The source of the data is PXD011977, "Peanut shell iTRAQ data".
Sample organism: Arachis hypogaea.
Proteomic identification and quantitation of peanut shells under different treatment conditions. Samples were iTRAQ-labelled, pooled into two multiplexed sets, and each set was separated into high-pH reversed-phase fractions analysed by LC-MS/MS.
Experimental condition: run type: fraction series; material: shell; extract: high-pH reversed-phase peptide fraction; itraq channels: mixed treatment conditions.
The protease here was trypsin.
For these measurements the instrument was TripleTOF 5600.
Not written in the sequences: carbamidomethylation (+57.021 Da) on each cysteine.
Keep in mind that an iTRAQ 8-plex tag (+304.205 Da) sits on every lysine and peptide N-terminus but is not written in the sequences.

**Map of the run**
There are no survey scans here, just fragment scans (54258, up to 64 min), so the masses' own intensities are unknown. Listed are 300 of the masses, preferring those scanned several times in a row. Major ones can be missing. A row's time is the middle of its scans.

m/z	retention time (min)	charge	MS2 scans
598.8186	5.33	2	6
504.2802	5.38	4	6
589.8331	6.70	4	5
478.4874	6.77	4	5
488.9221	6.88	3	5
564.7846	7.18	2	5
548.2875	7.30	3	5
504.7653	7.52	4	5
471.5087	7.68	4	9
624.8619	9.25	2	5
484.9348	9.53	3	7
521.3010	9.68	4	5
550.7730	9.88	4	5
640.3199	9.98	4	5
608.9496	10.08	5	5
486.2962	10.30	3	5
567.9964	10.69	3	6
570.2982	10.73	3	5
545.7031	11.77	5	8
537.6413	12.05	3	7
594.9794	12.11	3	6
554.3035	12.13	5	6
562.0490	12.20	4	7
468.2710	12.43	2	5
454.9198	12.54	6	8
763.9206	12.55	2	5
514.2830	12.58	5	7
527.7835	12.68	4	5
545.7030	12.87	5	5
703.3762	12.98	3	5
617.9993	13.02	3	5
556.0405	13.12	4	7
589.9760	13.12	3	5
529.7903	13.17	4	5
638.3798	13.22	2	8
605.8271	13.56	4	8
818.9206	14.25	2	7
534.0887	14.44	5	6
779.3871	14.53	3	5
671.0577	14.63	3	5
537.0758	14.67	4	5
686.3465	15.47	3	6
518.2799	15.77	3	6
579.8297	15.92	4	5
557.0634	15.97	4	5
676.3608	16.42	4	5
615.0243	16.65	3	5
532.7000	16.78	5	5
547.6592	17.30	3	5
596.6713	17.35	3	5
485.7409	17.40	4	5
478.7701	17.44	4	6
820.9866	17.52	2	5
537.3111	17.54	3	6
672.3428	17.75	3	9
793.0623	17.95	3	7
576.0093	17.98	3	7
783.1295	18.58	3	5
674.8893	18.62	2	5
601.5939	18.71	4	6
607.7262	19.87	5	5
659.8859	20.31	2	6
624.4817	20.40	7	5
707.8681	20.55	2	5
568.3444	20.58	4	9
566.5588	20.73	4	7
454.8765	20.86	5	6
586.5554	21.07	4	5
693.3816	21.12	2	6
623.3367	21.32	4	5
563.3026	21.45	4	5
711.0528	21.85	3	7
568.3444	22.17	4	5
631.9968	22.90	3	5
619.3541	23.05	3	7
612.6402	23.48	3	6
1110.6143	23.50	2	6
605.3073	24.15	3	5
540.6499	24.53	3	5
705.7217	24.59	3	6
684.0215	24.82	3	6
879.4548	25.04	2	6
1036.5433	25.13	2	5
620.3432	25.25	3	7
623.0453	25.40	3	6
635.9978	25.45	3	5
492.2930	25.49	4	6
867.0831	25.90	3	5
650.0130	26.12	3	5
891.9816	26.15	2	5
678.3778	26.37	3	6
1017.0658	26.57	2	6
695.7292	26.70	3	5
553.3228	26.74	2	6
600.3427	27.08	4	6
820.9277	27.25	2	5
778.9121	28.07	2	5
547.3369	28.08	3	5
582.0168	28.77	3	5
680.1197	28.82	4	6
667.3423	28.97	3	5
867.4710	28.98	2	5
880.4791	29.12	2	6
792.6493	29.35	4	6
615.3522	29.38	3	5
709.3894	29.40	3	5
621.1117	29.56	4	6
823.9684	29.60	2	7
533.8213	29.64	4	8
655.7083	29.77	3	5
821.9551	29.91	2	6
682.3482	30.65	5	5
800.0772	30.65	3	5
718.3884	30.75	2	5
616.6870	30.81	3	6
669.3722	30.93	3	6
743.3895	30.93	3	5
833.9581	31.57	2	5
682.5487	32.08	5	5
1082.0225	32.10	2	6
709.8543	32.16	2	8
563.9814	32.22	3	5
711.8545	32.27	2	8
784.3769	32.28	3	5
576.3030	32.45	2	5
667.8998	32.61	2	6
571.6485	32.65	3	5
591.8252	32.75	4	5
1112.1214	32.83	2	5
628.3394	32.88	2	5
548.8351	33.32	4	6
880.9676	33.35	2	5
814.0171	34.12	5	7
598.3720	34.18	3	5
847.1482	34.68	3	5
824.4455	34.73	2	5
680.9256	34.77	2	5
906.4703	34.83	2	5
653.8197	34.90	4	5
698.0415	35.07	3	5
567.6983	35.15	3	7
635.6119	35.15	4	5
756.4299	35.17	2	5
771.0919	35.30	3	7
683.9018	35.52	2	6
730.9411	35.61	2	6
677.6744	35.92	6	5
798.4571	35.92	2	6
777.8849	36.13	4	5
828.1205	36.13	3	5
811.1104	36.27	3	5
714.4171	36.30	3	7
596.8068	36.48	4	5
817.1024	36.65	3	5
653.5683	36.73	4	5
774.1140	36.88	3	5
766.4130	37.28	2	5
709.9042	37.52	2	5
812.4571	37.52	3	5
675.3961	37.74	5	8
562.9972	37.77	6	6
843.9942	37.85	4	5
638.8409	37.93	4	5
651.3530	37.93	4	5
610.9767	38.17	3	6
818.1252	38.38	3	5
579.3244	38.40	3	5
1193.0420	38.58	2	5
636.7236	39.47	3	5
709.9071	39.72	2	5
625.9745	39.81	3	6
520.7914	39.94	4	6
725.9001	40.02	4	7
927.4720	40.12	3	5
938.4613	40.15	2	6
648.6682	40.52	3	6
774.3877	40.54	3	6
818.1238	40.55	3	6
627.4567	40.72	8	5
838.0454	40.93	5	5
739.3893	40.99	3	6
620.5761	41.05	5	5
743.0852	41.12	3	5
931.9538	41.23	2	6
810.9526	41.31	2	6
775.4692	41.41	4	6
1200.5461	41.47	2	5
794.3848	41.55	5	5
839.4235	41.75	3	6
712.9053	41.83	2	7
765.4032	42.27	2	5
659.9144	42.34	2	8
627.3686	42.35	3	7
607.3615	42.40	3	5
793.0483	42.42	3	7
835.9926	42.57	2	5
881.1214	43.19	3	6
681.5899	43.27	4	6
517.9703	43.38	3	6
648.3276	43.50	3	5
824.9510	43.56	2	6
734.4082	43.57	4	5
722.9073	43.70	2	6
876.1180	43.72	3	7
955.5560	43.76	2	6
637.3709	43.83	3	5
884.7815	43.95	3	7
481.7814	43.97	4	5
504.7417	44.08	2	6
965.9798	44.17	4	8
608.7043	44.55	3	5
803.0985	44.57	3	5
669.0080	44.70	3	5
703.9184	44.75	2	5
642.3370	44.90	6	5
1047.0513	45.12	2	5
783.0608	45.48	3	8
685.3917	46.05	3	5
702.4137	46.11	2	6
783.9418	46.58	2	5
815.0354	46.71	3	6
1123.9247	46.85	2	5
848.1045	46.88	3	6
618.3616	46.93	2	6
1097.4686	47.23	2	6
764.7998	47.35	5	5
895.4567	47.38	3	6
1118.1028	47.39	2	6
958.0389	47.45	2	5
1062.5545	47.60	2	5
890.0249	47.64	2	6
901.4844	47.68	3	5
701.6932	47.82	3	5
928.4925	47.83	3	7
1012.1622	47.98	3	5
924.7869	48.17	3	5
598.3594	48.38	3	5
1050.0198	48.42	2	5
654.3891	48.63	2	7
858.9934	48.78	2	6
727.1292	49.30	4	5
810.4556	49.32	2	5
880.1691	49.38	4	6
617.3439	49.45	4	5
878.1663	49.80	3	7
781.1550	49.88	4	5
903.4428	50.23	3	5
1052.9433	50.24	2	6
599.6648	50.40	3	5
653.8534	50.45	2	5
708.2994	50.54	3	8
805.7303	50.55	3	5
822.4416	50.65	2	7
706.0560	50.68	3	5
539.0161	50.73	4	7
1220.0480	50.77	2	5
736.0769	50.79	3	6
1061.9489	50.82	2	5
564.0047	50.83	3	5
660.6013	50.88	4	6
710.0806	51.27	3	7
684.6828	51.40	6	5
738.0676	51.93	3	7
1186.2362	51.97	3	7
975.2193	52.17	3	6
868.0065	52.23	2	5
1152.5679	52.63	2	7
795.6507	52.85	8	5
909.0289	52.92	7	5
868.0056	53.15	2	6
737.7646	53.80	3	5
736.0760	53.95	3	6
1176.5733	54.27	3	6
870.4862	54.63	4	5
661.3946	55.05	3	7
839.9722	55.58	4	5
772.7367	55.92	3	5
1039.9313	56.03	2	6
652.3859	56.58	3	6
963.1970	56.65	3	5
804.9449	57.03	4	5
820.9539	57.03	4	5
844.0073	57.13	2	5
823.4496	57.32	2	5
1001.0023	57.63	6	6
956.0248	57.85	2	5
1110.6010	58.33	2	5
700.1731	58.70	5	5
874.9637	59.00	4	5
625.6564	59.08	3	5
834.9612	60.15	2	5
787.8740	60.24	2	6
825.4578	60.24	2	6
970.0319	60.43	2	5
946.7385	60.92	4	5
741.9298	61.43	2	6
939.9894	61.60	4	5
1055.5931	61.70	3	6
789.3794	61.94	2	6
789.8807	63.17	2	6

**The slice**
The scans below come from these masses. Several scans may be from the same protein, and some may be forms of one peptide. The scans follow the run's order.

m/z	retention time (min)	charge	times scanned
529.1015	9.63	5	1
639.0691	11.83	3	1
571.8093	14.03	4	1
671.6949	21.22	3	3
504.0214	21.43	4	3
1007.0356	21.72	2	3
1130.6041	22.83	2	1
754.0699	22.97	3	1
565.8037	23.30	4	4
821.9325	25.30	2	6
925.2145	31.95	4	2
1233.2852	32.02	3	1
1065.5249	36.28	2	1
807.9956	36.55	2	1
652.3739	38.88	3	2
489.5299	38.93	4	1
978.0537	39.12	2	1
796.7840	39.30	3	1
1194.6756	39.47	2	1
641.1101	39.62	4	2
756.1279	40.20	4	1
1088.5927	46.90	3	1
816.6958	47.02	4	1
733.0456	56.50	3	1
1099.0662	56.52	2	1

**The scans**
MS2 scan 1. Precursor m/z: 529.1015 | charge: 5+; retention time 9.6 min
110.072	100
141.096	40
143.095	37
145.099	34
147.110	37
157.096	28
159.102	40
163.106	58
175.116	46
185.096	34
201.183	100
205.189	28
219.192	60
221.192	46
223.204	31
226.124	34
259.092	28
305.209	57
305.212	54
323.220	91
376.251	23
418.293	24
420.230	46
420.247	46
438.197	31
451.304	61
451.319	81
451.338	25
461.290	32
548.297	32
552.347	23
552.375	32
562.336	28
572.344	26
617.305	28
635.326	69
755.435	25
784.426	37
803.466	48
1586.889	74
Annotated peaks: cleaved tag (305.212), b1 (420.247), y1 (451.319), b2 (548.297), y2 (552.375), b3 (635.326), b9-NH3 (1586.889)
Candidate sequences:
- DQSVQKPDPQLSSATK [probable]

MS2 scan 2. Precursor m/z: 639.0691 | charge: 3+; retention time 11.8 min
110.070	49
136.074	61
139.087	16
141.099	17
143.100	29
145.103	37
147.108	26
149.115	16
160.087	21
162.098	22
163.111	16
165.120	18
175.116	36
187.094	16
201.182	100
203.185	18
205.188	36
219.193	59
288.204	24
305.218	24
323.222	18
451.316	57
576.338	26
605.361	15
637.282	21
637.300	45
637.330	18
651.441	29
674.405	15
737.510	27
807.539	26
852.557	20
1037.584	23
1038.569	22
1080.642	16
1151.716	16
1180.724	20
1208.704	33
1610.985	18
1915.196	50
Annotated peaks: y1 (451.316), b5++ (576.338), y3 (651.441), b7-H2O++ (674.405), b1 (737.510), prec (1915.196)
Candidate sequences:
- KN[+0.9840]GEILTVK [unlikely]

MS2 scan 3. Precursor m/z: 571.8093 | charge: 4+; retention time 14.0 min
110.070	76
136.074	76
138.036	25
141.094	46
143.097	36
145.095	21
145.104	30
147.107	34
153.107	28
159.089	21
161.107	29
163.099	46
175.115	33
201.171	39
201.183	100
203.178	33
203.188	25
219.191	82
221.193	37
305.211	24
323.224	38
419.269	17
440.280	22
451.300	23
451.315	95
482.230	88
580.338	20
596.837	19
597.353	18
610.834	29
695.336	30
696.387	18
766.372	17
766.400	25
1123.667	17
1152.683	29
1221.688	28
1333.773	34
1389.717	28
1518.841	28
Annotated peaks: Y immonium (136.074), y1 (175.115), cleaved tag (305.211), a1 (440.280), y4 (482.230), internal-PLALGQ (580.338), b10++ (610.834), y7 (695.336), y8 (766.372), b11 (1333.773), b13 (1518.841)
Candidate sequences:
- YGSGGGRPLALGQAGGVGYSR [probable]

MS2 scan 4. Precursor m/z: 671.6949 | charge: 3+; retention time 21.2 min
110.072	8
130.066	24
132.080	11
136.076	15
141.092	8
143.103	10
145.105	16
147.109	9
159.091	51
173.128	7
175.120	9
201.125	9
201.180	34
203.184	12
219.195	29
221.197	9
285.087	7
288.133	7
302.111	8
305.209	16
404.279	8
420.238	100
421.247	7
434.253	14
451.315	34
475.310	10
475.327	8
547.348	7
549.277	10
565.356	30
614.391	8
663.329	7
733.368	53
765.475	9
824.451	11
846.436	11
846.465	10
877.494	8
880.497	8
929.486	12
Annotated peaks: W immonium (159.091), internal-TW (288.133), internal-WD (302.111), b1 (420.238), y1 (451.315), y2-H2O (547.348), y2 (565.356), b4 (733.368), y4 (765.475), b5 (846.465), y5 (880.497), b6-H2O (929.486)
Candidate sequences:
- DPSEITWDTVNK [confident]

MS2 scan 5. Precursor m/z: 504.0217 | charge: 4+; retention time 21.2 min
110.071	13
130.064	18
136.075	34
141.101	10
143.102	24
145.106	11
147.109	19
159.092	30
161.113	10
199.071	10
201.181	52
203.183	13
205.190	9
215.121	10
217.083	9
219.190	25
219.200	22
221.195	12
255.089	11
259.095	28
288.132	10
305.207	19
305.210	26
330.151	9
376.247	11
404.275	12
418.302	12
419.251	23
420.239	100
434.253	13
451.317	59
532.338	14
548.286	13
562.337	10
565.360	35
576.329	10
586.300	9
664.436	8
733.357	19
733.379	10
The same neutral mass as scan 4, in a different charge state and at about the same time. Shared peaks include that scan's b1, y1 and y2.
Annotated peaks: W immonium (159.092), cleaved tag (305.210), b1 (420.239), y1 (451.317), y2 (565.360), a3 (576.329)
Candidate sequences:
- DPSEITWDTVNK [probable]

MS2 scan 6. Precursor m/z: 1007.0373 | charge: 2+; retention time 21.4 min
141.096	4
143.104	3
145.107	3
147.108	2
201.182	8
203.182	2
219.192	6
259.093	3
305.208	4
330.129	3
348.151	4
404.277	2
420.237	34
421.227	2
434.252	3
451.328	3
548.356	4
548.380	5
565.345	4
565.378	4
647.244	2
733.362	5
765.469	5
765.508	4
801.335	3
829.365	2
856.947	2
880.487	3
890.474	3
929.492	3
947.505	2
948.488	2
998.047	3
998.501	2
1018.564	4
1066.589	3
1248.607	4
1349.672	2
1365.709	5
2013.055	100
The same neutral mass as scan 4, at another charge and at about the same time. Recurring here: that scan's b1, b4, y4 and y5.
Annotated peaks: b1 (420.237), b4 (733.362), y4 (765.469), y5 (880.487), b6-H2O (929.492), b6 (947.505), prec-H2O++ (998.047), y6 (1066.589), b8 (1248.607), b9 (1349.672)
Candidate sequences:
- DPSEITWDTVNK [confident]

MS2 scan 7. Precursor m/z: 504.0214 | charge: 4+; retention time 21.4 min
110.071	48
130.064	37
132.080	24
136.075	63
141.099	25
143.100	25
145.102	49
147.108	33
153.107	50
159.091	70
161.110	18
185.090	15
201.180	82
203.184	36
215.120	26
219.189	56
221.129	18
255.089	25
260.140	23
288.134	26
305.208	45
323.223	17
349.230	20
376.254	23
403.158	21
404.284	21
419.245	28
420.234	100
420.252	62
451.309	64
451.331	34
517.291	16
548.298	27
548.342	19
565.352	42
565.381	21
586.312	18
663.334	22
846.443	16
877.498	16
The same precursor as scan 5 and at about the same time. The peaks in common include that scan's b1, y1 and y2.
Annotated peaks: W immonium (159.091), cleaved tag (305.208), internal-TWD (403.158), b1 (420.234), y1 (451.309), b2 (517.291), y2 (565.352), b3-H2O (586.312), b5 (846.443)
Candidate sequences:
- DPSEITWDTVNK [probable]

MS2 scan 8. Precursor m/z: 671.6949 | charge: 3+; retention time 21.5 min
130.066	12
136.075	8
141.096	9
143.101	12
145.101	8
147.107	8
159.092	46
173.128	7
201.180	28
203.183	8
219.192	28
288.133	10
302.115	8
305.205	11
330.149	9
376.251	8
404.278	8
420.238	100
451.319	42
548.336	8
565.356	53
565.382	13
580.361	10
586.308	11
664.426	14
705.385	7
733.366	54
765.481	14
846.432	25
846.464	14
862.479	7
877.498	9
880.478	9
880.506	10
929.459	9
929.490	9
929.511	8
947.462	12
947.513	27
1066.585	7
Same precursor as scan 4 and at about the same time. Recurring here: scan 4's b1, b4, b5, y1, y2, y4 and y5.
Annotated peaks: W immonium (159.092), internal-TW (288.133), internal-WD (302.115), b1 (420.238), y1 (451.319), y2-NH3 (548.336), y2 (565.356), b3-H2O (586.308), y3 (664.426), y9++ (705.385), b4 (733.366), y4 (765.481), b5 (846.464), y5-H2O (862.479), y5 (880.506), b6-H2O (929.490), b6 (947.513), y6 (1066.585)
Candidate sequences:
- DPSEITWDTVNK [confident]

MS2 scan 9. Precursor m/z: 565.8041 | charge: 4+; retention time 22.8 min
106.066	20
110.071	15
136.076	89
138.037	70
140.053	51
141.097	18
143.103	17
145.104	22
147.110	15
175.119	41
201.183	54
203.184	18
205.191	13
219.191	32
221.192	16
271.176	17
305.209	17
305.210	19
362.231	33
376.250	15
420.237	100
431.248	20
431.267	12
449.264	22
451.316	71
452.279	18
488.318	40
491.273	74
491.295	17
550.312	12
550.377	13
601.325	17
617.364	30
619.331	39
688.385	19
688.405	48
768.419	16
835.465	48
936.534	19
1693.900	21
Annotated peaks: Y immonium (136.076), cleaved tag (305.210), b1 (420.237), y1 (451.316), b2 (491.273), y2 (550.377), b5-H2O (768.419)
Candidate sequences:
- DAPPTYQQVENYVK [probable]

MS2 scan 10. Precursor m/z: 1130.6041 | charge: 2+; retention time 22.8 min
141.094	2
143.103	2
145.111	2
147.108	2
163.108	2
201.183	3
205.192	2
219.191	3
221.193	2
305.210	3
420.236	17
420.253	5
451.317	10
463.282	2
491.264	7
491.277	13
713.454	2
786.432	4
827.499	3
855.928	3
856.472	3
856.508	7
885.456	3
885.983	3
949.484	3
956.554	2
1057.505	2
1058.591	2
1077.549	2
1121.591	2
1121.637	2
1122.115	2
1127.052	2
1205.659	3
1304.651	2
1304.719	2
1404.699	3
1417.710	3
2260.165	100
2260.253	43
Same neutral mass as scan 9, in a different charge state and at about the same time. The peaks in common include that scan's b1, b2 and y1.
Annotated peaks: cleaved tag (305.210), b1 (420.236), y1 (451.317), a2 (463.282), b2 (491.277), y3 (713.454), b5 (786.432), y4 (827.499), y12++ (885.456), b6 (949.484), y5 (956.554), b7 (1077.549), prec-H2O++ (1121.591), prec-NH3++ (1122.115)
Candidate sequences:
- DAPPTYQQVENYVK [confident]

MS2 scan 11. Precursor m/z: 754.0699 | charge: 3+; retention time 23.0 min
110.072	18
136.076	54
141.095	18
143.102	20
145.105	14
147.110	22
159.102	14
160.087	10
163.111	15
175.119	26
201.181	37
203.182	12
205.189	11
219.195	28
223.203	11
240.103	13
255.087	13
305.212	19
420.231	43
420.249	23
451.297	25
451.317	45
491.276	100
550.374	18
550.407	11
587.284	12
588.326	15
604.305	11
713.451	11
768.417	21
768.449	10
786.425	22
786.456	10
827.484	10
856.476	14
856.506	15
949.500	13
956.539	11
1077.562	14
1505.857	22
Same neutral mass as scan 10, at another charge and at about the same time. Recurring here: that scan's b2, b5, b6, b7, y1, y3, y4 and y5.
Annotated peaks: Y immonium (136.076), cleaved tag (305.212), y1 (451.317), b2 (491.276), internal-PPTYQ (587.284), b3 (588.326), y3 (713.451), b5-H2O (768.417), b5 (786.425), y4 (827.484), b6 (949.500), y5 (956.539), b7 (1077.562)
Candidate sequences:
- DAPPTYQQVENYVK [confident]

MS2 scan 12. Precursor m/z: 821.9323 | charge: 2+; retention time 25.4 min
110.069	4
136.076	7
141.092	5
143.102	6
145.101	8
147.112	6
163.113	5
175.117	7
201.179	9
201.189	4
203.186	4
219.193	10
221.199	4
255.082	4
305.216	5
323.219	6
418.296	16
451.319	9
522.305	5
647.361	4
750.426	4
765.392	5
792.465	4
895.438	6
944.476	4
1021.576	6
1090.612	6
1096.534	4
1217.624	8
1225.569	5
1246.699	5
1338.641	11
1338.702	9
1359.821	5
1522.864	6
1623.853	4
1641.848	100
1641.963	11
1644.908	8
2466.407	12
Annotated peaks: y1 (175.117), b1 (418.296), y4 (522.305), y6 (750.426), y10 (1096.534), y11 (1225.569)
Candidate sequences:
- LESGSDVELFSR [probable]

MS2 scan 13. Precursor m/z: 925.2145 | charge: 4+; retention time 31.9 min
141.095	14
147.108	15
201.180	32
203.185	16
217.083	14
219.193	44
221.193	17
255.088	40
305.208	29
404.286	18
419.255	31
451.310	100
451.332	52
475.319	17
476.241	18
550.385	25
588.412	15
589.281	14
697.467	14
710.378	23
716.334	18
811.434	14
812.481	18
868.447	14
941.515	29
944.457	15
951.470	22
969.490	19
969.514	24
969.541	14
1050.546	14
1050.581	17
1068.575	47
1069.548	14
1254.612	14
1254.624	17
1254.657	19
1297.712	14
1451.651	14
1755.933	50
Annotated peaks: internal-ES (217.083), b1 (419.255), y1 (451.310), y2 (550.385), y3 (697.467), b3 (710.378), b4 (811.434), y4 (812.481), b5 (868.447), y5 (941.515), b6-H2O (951.470), b6 (969.490), b7-H2O (1050.546), b7 (1068.575), b9 (1254.624), y8 (1297.712), y12 (1755.933)
Candidate sequences:
- NYQTGTVGESEAVQSSPPTYEQVEDFVK [confident]

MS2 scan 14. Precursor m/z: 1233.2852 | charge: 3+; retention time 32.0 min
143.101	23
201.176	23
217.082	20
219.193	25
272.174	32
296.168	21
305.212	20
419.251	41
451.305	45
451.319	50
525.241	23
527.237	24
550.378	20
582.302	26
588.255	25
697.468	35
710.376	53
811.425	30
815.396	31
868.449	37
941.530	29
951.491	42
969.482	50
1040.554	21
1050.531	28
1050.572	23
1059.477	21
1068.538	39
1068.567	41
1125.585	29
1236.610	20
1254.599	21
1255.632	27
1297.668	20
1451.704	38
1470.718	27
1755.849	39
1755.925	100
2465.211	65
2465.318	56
The same neutral mass as scan 13, at another charge and at about the same time. The peaks in common include scan 13's b5, b6, b7, y1, y2, y3, y5 and y12.
Annotated peaks: internal-ES (217.082), cleaved tag (305.212), b1 (419.251), y1 (451.319), y2 (550.378), y3 (697.468), b3 (710.376), b4 (811.425), b5 (868.449), y5 (941.530), b6-H2O (951.491), b6 (969.482), b7-H2O (1050.572), b7 (1068.567), b8 (1125.585), b9-H2O (1236.610), y8 (1297.668), b11 (1470.718), y12 (1755.925)
Candidate sequences:
- NYQTGTVGESEAVQSSPPTYEQVEDFVK [confident]

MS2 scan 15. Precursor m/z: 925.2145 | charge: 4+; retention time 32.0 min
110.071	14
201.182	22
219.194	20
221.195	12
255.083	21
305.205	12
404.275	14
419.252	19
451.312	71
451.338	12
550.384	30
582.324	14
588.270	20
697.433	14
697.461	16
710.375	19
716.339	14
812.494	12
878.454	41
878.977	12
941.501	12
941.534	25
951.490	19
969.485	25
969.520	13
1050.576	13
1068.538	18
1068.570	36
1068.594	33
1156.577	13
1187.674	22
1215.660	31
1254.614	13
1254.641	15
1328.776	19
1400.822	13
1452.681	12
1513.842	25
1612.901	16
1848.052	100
Same precursor as scan 13 and at about the same time. Recurring here: that scan's b6, b7, b9, y1, y2, y3, y4 and y5.
Annotated peaks: b1 (419.252), y1 (451.312), y2 (550.384), b2 (582.324), y3 (697.461), b3 (710.375), y4 (812.494), y12++ (878.454), a6 (941.501), y5 (941.534), b6-H2O (951.490), b6 (969.485), b7 (1068.570), b9 (1254.614), b11-H2O (1452.681)
Candidate sequences:
- NYQTGTVGESEAVQSSPPTYEQVEDFVK [probable]

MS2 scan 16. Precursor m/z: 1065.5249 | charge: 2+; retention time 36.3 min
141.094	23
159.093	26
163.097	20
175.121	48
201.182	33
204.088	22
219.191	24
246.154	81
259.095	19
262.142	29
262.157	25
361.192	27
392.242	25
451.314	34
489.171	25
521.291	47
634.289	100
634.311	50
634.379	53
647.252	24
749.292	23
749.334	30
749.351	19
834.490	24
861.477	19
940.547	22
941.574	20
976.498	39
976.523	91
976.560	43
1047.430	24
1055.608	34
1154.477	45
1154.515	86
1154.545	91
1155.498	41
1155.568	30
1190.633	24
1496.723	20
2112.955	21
Annotated peaks: y1 (175.121), y2 (246.154), b1 (392.242), b2 (521.291), b3 (634.379), b6 (976.523), y10 (1154.515)
Candidate sequences:
- SELLNDPAFEFSDDAR [probable]

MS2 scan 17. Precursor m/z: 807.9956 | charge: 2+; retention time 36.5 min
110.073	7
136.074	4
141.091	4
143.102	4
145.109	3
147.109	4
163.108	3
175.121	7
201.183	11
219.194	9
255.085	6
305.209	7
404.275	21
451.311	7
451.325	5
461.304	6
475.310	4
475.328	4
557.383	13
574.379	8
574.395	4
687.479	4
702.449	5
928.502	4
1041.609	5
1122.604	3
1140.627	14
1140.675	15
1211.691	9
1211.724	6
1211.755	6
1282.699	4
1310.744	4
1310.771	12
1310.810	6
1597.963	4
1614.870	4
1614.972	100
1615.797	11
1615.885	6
Annotated peaks: y1 (175.121), b1 (404.275), b2 (461.304), y5 (557.383), b3 (574.379), b4 (687.479), y10 (1041.609), y12 (1211.724), b11-NH3 (1310.771)
Candidate sequences:
- VGLIAANDGVLLR [confident]

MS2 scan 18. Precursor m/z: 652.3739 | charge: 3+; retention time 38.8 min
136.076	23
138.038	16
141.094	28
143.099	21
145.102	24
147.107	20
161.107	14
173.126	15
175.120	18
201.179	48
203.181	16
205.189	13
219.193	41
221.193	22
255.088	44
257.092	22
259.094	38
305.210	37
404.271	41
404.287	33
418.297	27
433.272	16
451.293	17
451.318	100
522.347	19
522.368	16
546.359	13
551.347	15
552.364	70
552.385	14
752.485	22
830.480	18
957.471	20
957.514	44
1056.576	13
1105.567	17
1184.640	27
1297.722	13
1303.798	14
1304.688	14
Annotated peaks: b1 (404.287), y1 (451.318), b2 (551.347), y2 (552.364), y4 (752.485), b6 (957.514), b9 (1304.688)
Candidate sequences:
- VFFGSDFVTVTK [confident]

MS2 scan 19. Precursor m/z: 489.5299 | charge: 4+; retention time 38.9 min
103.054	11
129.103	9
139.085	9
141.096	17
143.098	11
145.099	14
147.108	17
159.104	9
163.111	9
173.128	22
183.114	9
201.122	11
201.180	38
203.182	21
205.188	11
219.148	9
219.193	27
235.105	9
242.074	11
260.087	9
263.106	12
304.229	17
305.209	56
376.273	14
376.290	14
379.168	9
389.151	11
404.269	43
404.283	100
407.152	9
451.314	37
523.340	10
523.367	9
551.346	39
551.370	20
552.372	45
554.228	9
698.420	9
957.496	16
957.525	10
The same neutral mass as scan 18, in a different charge state and at about the same time. Recurring here: scan 18's b1, b2, b6, y1 and y2.
Annotated peaks: internal-GSD (260.087), a1 (376.290), b1 (404.283), y1 (451.314), b2 (551.346), y2 (552.372), b3 (698.420), b6 (957.496)
Candidate sequences:
- VFFGSDFVTVTK [confident]

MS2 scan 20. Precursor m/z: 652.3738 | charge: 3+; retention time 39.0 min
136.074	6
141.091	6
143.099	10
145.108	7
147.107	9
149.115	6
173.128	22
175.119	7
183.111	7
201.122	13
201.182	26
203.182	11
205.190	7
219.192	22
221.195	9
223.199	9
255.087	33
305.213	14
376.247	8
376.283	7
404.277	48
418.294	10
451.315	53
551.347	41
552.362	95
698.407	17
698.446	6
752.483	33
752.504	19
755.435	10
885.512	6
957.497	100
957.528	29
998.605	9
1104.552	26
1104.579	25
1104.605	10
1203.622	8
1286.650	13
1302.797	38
Same precursor as scan 18 and at about the same time. The peaks in common include scan 18's b1, b2, b6, y1, y2 and y4.
Annotated peaks: internal-VT-CO (173.128), internal-VT-H2O (183.111), internal-VT (201.122), cleaved tag (305.213), a1 (376.283), b1 (404.277), y1 (451.315), b2 (551.347), y2 (552.362), b3 (698.407), y4 (752.483), b4 (755.435), b6 (957.497), y6 (998.605), b7 (1104.579), b8 (1203.622), b9-H2O (1286.650)
Candidate sequences:
- VFFGSDFVTVTK [confident]

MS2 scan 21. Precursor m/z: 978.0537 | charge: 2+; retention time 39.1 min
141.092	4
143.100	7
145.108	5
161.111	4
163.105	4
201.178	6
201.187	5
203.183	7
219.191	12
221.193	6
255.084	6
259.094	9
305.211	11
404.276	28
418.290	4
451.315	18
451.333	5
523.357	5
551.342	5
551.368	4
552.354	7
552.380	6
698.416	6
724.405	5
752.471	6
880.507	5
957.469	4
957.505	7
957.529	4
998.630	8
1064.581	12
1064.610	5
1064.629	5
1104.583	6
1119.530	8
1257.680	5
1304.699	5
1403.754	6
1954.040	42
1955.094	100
The same neutral mass as scan 19, at another charge and at about the same time. Shared peaks include scan 19's b1, b2, b3, b6 and y1.
Annotated peaks: cleaved tag (305.211), b1 (404.276), y1 (451.315), a2 (523.357), b2 (551.342), b3 (698.416), y4 (752.471), b6 (957.505), y6 (998.630), b7 (1104.583), y9 (1257.680), b9 (1304.699), b10 (1403.754), prec (1955.094)
Candidate sequences:
- VFFGSDFVTVTK [confident]

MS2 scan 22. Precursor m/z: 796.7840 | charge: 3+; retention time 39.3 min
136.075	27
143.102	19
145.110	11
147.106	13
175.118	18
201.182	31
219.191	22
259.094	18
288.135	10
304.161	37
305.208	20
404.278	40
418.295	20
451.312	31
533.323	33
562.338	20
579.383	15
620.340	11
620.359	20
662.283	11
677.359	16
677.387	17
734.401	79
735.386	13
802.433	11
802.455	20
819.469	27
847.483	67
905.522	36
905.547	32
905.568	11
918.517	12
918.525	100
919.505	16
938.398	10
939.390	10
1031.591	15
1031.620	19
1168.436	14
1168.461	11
Annotated peaks: b1 (404.278), y1 (451.312), y2 (579.383), b4 (677.387), b5 (734.401), y12-NH3++ (819.469), b6 (847.483), y5 (905.547), b7 (918.517), b8 (1031.591)
Candidate sequences:
- VSADGIAIFTGFPTQQK [confident]

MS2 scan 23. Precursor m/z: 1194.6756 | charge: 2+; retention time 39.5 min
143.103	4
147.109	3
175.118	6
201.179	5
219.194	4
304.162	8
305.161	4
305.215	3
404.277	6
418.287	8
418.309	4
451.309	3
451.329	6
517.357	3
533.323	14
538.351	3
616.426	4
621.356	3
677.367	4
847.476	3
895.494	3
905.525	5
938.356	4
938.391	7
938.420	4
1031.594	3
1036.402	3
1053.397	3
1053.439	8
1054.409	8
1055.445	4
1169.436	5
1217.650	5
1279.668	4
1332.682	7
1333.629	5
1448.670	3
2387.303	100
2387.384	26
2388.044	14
The same neutral mass as scan 22, in a different charge state and at about the same time. Shared peaks include scan 22's b1, b6, b8 and y1.
Annotated peaks: b1 (404.277), y1 (451.309), b4 (677.367), b6 (847.476), y5 (905.525), b8 (1031.594)
Candidate sequences:
- VSADGIAIFTGFPTQQK [probable]

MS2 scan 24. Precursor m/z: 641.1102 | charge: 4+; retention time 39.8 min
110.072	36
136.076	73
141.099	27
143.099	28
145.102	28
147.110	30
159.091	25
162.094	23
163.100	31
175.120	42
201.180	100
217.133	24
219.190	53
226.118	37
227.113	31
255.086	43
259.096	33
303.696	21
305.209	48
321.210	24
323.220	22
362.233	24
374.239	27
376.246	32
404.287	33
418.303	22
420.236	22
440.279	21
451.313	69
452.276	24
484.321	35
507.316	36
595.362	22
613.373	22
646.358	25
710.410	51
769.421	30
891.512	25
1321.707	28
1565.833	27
Annotated peaks: y1 (175.120), b1 (362.233), y4 (484.321), y5-H2O (595.362), y5 (613.373), y6 (710.410), b9 (1321.707), b11 (1565.833)
Candidate sequences:
- GFEDTRIPTPFIATPELVPR as its M+1 isotope [likely]

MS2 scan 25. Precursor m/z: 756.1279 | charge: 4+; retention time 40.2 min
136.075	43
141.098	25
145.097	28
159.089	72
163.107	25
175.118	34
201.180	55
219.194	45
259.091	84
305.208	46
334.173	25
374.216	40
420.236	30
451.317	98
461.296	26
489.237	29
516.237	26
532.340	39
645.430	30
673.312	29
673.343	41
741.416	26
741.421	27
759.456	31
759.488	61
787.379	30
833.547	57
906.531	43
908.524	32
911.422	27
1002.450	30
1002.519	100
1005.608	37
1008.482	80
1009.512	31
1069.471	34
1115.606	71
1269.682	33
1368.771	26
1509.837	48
Annotated peaks: y1 (175.118), cleaved tag (305.208), y4 (374.216), y5 (489.237), y7 (673.312), b4 (741.421), y8 (787.379), y10 (1002.450), b6 (1002.519), b7 (1115.606), b9 (1269.682), b10 (1368.771)
Candidate sequences:
- LADHFNIPGVFDTSSLQSNPSN[+0.9840]GAAR as its M+1 isotope [probable]

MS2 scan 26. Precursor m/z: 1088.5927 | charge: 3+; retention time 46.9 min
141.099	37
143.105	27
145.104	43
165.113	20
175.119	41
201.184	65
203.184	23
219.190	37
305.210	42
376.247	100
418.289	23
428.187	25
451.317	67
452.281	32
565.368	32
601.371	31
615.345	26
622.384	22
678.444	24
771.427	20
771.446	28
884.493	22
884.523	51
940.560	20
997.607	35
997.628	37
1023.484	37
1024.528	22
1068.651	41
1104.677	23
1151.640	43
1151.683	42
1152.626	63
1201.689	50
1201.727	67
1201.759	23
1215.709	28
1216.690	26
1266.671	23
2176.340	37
Annotated peaks: y1 (451.317), b1 (452.281), y2 (565.368), y8++ (601.371), b2 (615.345), y3 (678.444), b4 (771.427), b5 (884.523), b6 (997.607), b7 (1068.651), y7 (1104.677), b8-CH4SO (1151.683), y8 (1201.727), y22-H2O++ (1266.671)
Candidate sequences:
- FYVGLLAM[+15.9949]PAGSDTGYVPPETVLNK [probable]

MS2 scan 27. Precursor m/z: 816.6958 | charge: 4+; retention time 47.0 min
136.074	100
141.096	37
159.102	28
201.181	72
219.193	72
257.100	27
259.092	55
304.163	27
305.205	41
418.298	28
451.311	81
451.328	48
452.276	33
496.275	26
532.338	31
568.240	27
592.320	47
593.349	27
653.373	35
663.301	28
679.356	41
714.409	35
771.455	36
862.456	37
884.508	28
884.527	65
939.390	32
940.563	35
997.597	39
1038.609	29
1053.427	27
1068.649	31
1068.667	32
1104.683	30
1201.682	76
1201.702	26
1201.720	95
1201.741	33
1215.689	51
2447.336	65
The same neutral mass as scan 26, at another charge and at about the same time. The peaks in common include that scan's b1, b5, b6, b7, y1 and y8.
Annotated peaks: Y immonium (136.074), y1 (451.311), b1 (452.276), b3 (714.409), b5 (884.527), b6 (997.597), b7 (1068.649), y8 (1201.702), b8 (1215.689)
Candidate sequences:
- FYVGLLAM[+15.9949]PAGSDTGYVPPETVLNK [probable]

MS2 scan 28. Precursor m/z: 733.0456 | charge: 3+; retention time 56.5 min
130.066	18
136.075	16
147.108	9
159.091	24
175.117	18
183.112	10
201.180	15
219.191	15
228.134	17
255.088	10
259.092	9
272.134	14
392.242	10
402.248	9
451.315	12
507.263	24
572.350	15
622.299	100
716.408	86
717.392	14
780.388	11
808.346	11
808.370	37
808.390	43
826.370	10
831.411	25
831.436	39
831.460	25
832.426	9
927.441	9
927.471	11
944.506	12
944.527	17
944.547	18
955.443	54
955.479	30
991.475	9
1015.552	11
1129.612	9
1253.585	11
Annotated peaks: W immonium (159.091), y1 (175.117), internal-LN (228.134), y2-NH3 (272.134), b1 (392.242), y3 (402.248), b2 (507.263), y5 (572.350), b3 (622.299), y7 (716.408), b4 (808.370), y8 (831.436), y9-NH3 (927.471), y9 (944.506), b5 (955.443), y10 (1015.552), y11 (1129.612)
Candidate sequences:
- SDDWFLNALN[+0.9840]GSGLLNR [confident]

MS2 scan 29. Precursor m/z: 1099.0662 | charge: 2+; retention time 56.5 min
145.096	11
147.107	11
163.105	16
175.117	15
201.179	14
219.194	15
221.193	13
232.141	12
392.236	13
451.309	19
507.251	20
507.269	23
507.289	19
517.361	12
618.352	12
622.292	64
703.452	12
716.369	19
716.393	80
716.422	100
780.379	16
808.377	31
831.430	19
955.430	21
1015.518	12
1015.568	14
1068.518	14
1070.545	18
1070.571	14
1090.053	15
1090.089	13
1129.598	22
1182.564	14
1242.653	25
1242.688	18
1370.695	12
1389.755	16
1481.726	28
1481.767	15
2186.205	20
The same neutral mass as scan 28, in a different charge state and at about the same time. Shared peaks include that scan's b3, b4, b5, y1, y7, y8, y10 and y11.
Annotated peaks: y1 (175.117), b2 (507.269), b3 (622.292), y7 (716.393), a4 (780.379), b4 (808.377), y8 (831.430), b5 (955.430), y10 (1015.568), b6 (1068.518), prec-H2O++ (1090.053), y11 (1129.598), b7 (1182.564), y12 (1242.688), y13 (1389.755), b10 (1481.726)
Candidate sequences:
- SDDWFLNALN[+0.9840]GSGLLNR [confident]

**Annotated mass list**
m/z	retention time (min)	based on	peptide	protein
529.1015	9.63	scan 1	DQSVQKPDPQLSSATK	a variant or close relative of Pentacotripeptide-repeat region of PRORP domain-containing protein (A0A444XX80)
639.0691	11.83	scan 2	KN[+0.9840]GEILTVK (only a guess)	Agglutinin (A0A444XSM6), if the peptide is right
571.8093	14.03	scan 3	YGSGGGRPLALGQAGGVGYSR	Eukaryotic translation initiation factor 3 subunit C (A0A444Z7Q6)
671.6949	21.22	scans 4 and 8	DPSEITWDTVNK	Eukaryotic translation initiation factor 3 subunit C (A0A444Z7Q6)
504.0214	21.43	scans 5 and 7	DPSEITWDTVNK	Eukaryotic translation initiation factor 3 subunit C (A0A444Z7Q6)
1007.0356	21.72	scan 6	DPSEITWDTVNK	Eukaryotic translation initiation factor 3 subunit C (A0A444Z7Q6)
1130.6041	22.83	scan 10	DAPPTYQQVENYVK	Pentacotripeptide-repeat region of PRORP domain-containing protein (A0A444XX80)
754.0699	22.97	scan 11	DAPPTYQQVENYVK	Pentacotripeptide-repeat region of PRORP domain-containing protein (A0A444XX80)
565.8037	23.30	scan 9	DAPPTYQQVENYVK	Pentacotripeptide-repeat region of PRORP domain-containing protein (A0A444XX80)
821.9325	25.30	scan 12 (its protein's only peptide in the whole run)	LESGSDVELFSR	Protein SCAR (A0A445AKX1) (rests on one peptide)
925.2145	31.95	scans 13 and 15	NYQTGTVGESEAVQSSPPTYEQVEDFVK	Pentacotripeptide-repeat region of PRORP domain-containing protein (A0A444XX80)
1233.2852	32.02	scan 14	NYQTGTVGESEAVQSSPPTYEQVEDFVK	Pentacotripeptide-repeat region of PRORP domain-containing protein (A0A444XX80)
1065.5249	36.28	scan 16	SELLNDPAFEFSDDAR	Farnesyl pyrophosphate synthase (A0A445DJA5)
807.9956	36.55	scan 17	VGLIAANDGVLLR	Farnesyl pyrophosphate synthase (A0A445DJA5)
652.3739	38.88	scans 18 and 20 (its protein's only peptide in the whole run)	VFFGSDFVTVTK	NifU-like protein 4 (A0A444XU50) (rests on one peptide)
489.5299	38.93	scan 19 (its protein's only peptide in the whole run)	VFFGSDFVTVTK	NifU-like protein 4 (A0A444XU50) (rests on one peptide)
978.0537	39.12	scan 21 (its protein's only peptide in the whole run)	VFFGSDFVTVTK	NifU-like protein 4 (A0A444XU50) (rests on one peptide)
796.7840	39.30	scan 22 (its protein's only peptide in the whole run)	VSADGIAIFTGFPTQQK	Uncharacterized protein (A0A444YW22) (rests on one peptide)
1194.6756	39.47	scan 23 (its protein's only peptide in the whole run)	VSADGIAIFTGFPTQQK	Uncharacterized protein (A0A444YW22) (rests on one peptide)
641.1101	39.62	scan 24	GFEDTRIPTPFIATPELVPR as its M+1 isotope (uncertain)	Eukaryotic translation initiation factor 3 subunit C (A0A444Z7Q6), if the peptide is right
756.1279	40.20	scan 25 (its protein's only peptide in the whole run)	LADHFNIPGVFDTSSLQSNPSN[+0.9840]GAAR as its M+1 isotope	L-ascorbate oxidase (A0A444ZA28) (rests on one peptide)
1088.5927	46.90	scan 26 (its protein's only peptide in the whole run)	FYVGLLAM[+15.9949]PAGSDTGYVPPETVLNK	Acidic endochitinase (A0A445EI68) (rests on one peptide)
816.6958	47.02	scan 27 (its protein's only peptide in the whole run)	FYVGLLAM[+15.9949]PAGSDTGYVPPETVLNK	Acidic endochitinase (A0A445EI68) (rests on one peptide)
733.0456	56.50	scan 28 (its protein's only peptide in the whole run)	SDDWFLNALN[+0.9840]GSGLLNR	PB1 domain-containing protein (A0A444XW58) (rests on one peptide)
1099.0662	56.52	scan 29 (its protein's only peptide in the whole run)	SDDWFLNALN[+0.9840]GSGLLNR	PB1 domain-containing protein (A0A444XW58) (rests on one peptide)

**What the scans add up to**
- Scans 1, 9, 10, 11, 13, 14 and 15: 3 peptides of Pentacotripeptide-repeat region of PRORP domain-containing protein (Ahy_B09g100236, A0A444XX80) or of its close relatives.
- Scans 3, 4, 5, 6, 7 and 8: 2 peptides of Eukaryotic translation initiation factor 3 subunit C (Ahy_B05g078642, A0A444Z7Q6). These scans cover residues 243-254 and 865-885 of its 931 residues. Scan 24 may belong here too.
- Scans 16 and 17: 2 peptides of Farnesyl pyrophosphate synthase (Ahy_A04g021030, A0A445DJA5). These scans cover residues 17-32 and 114-126 of its 342 residues.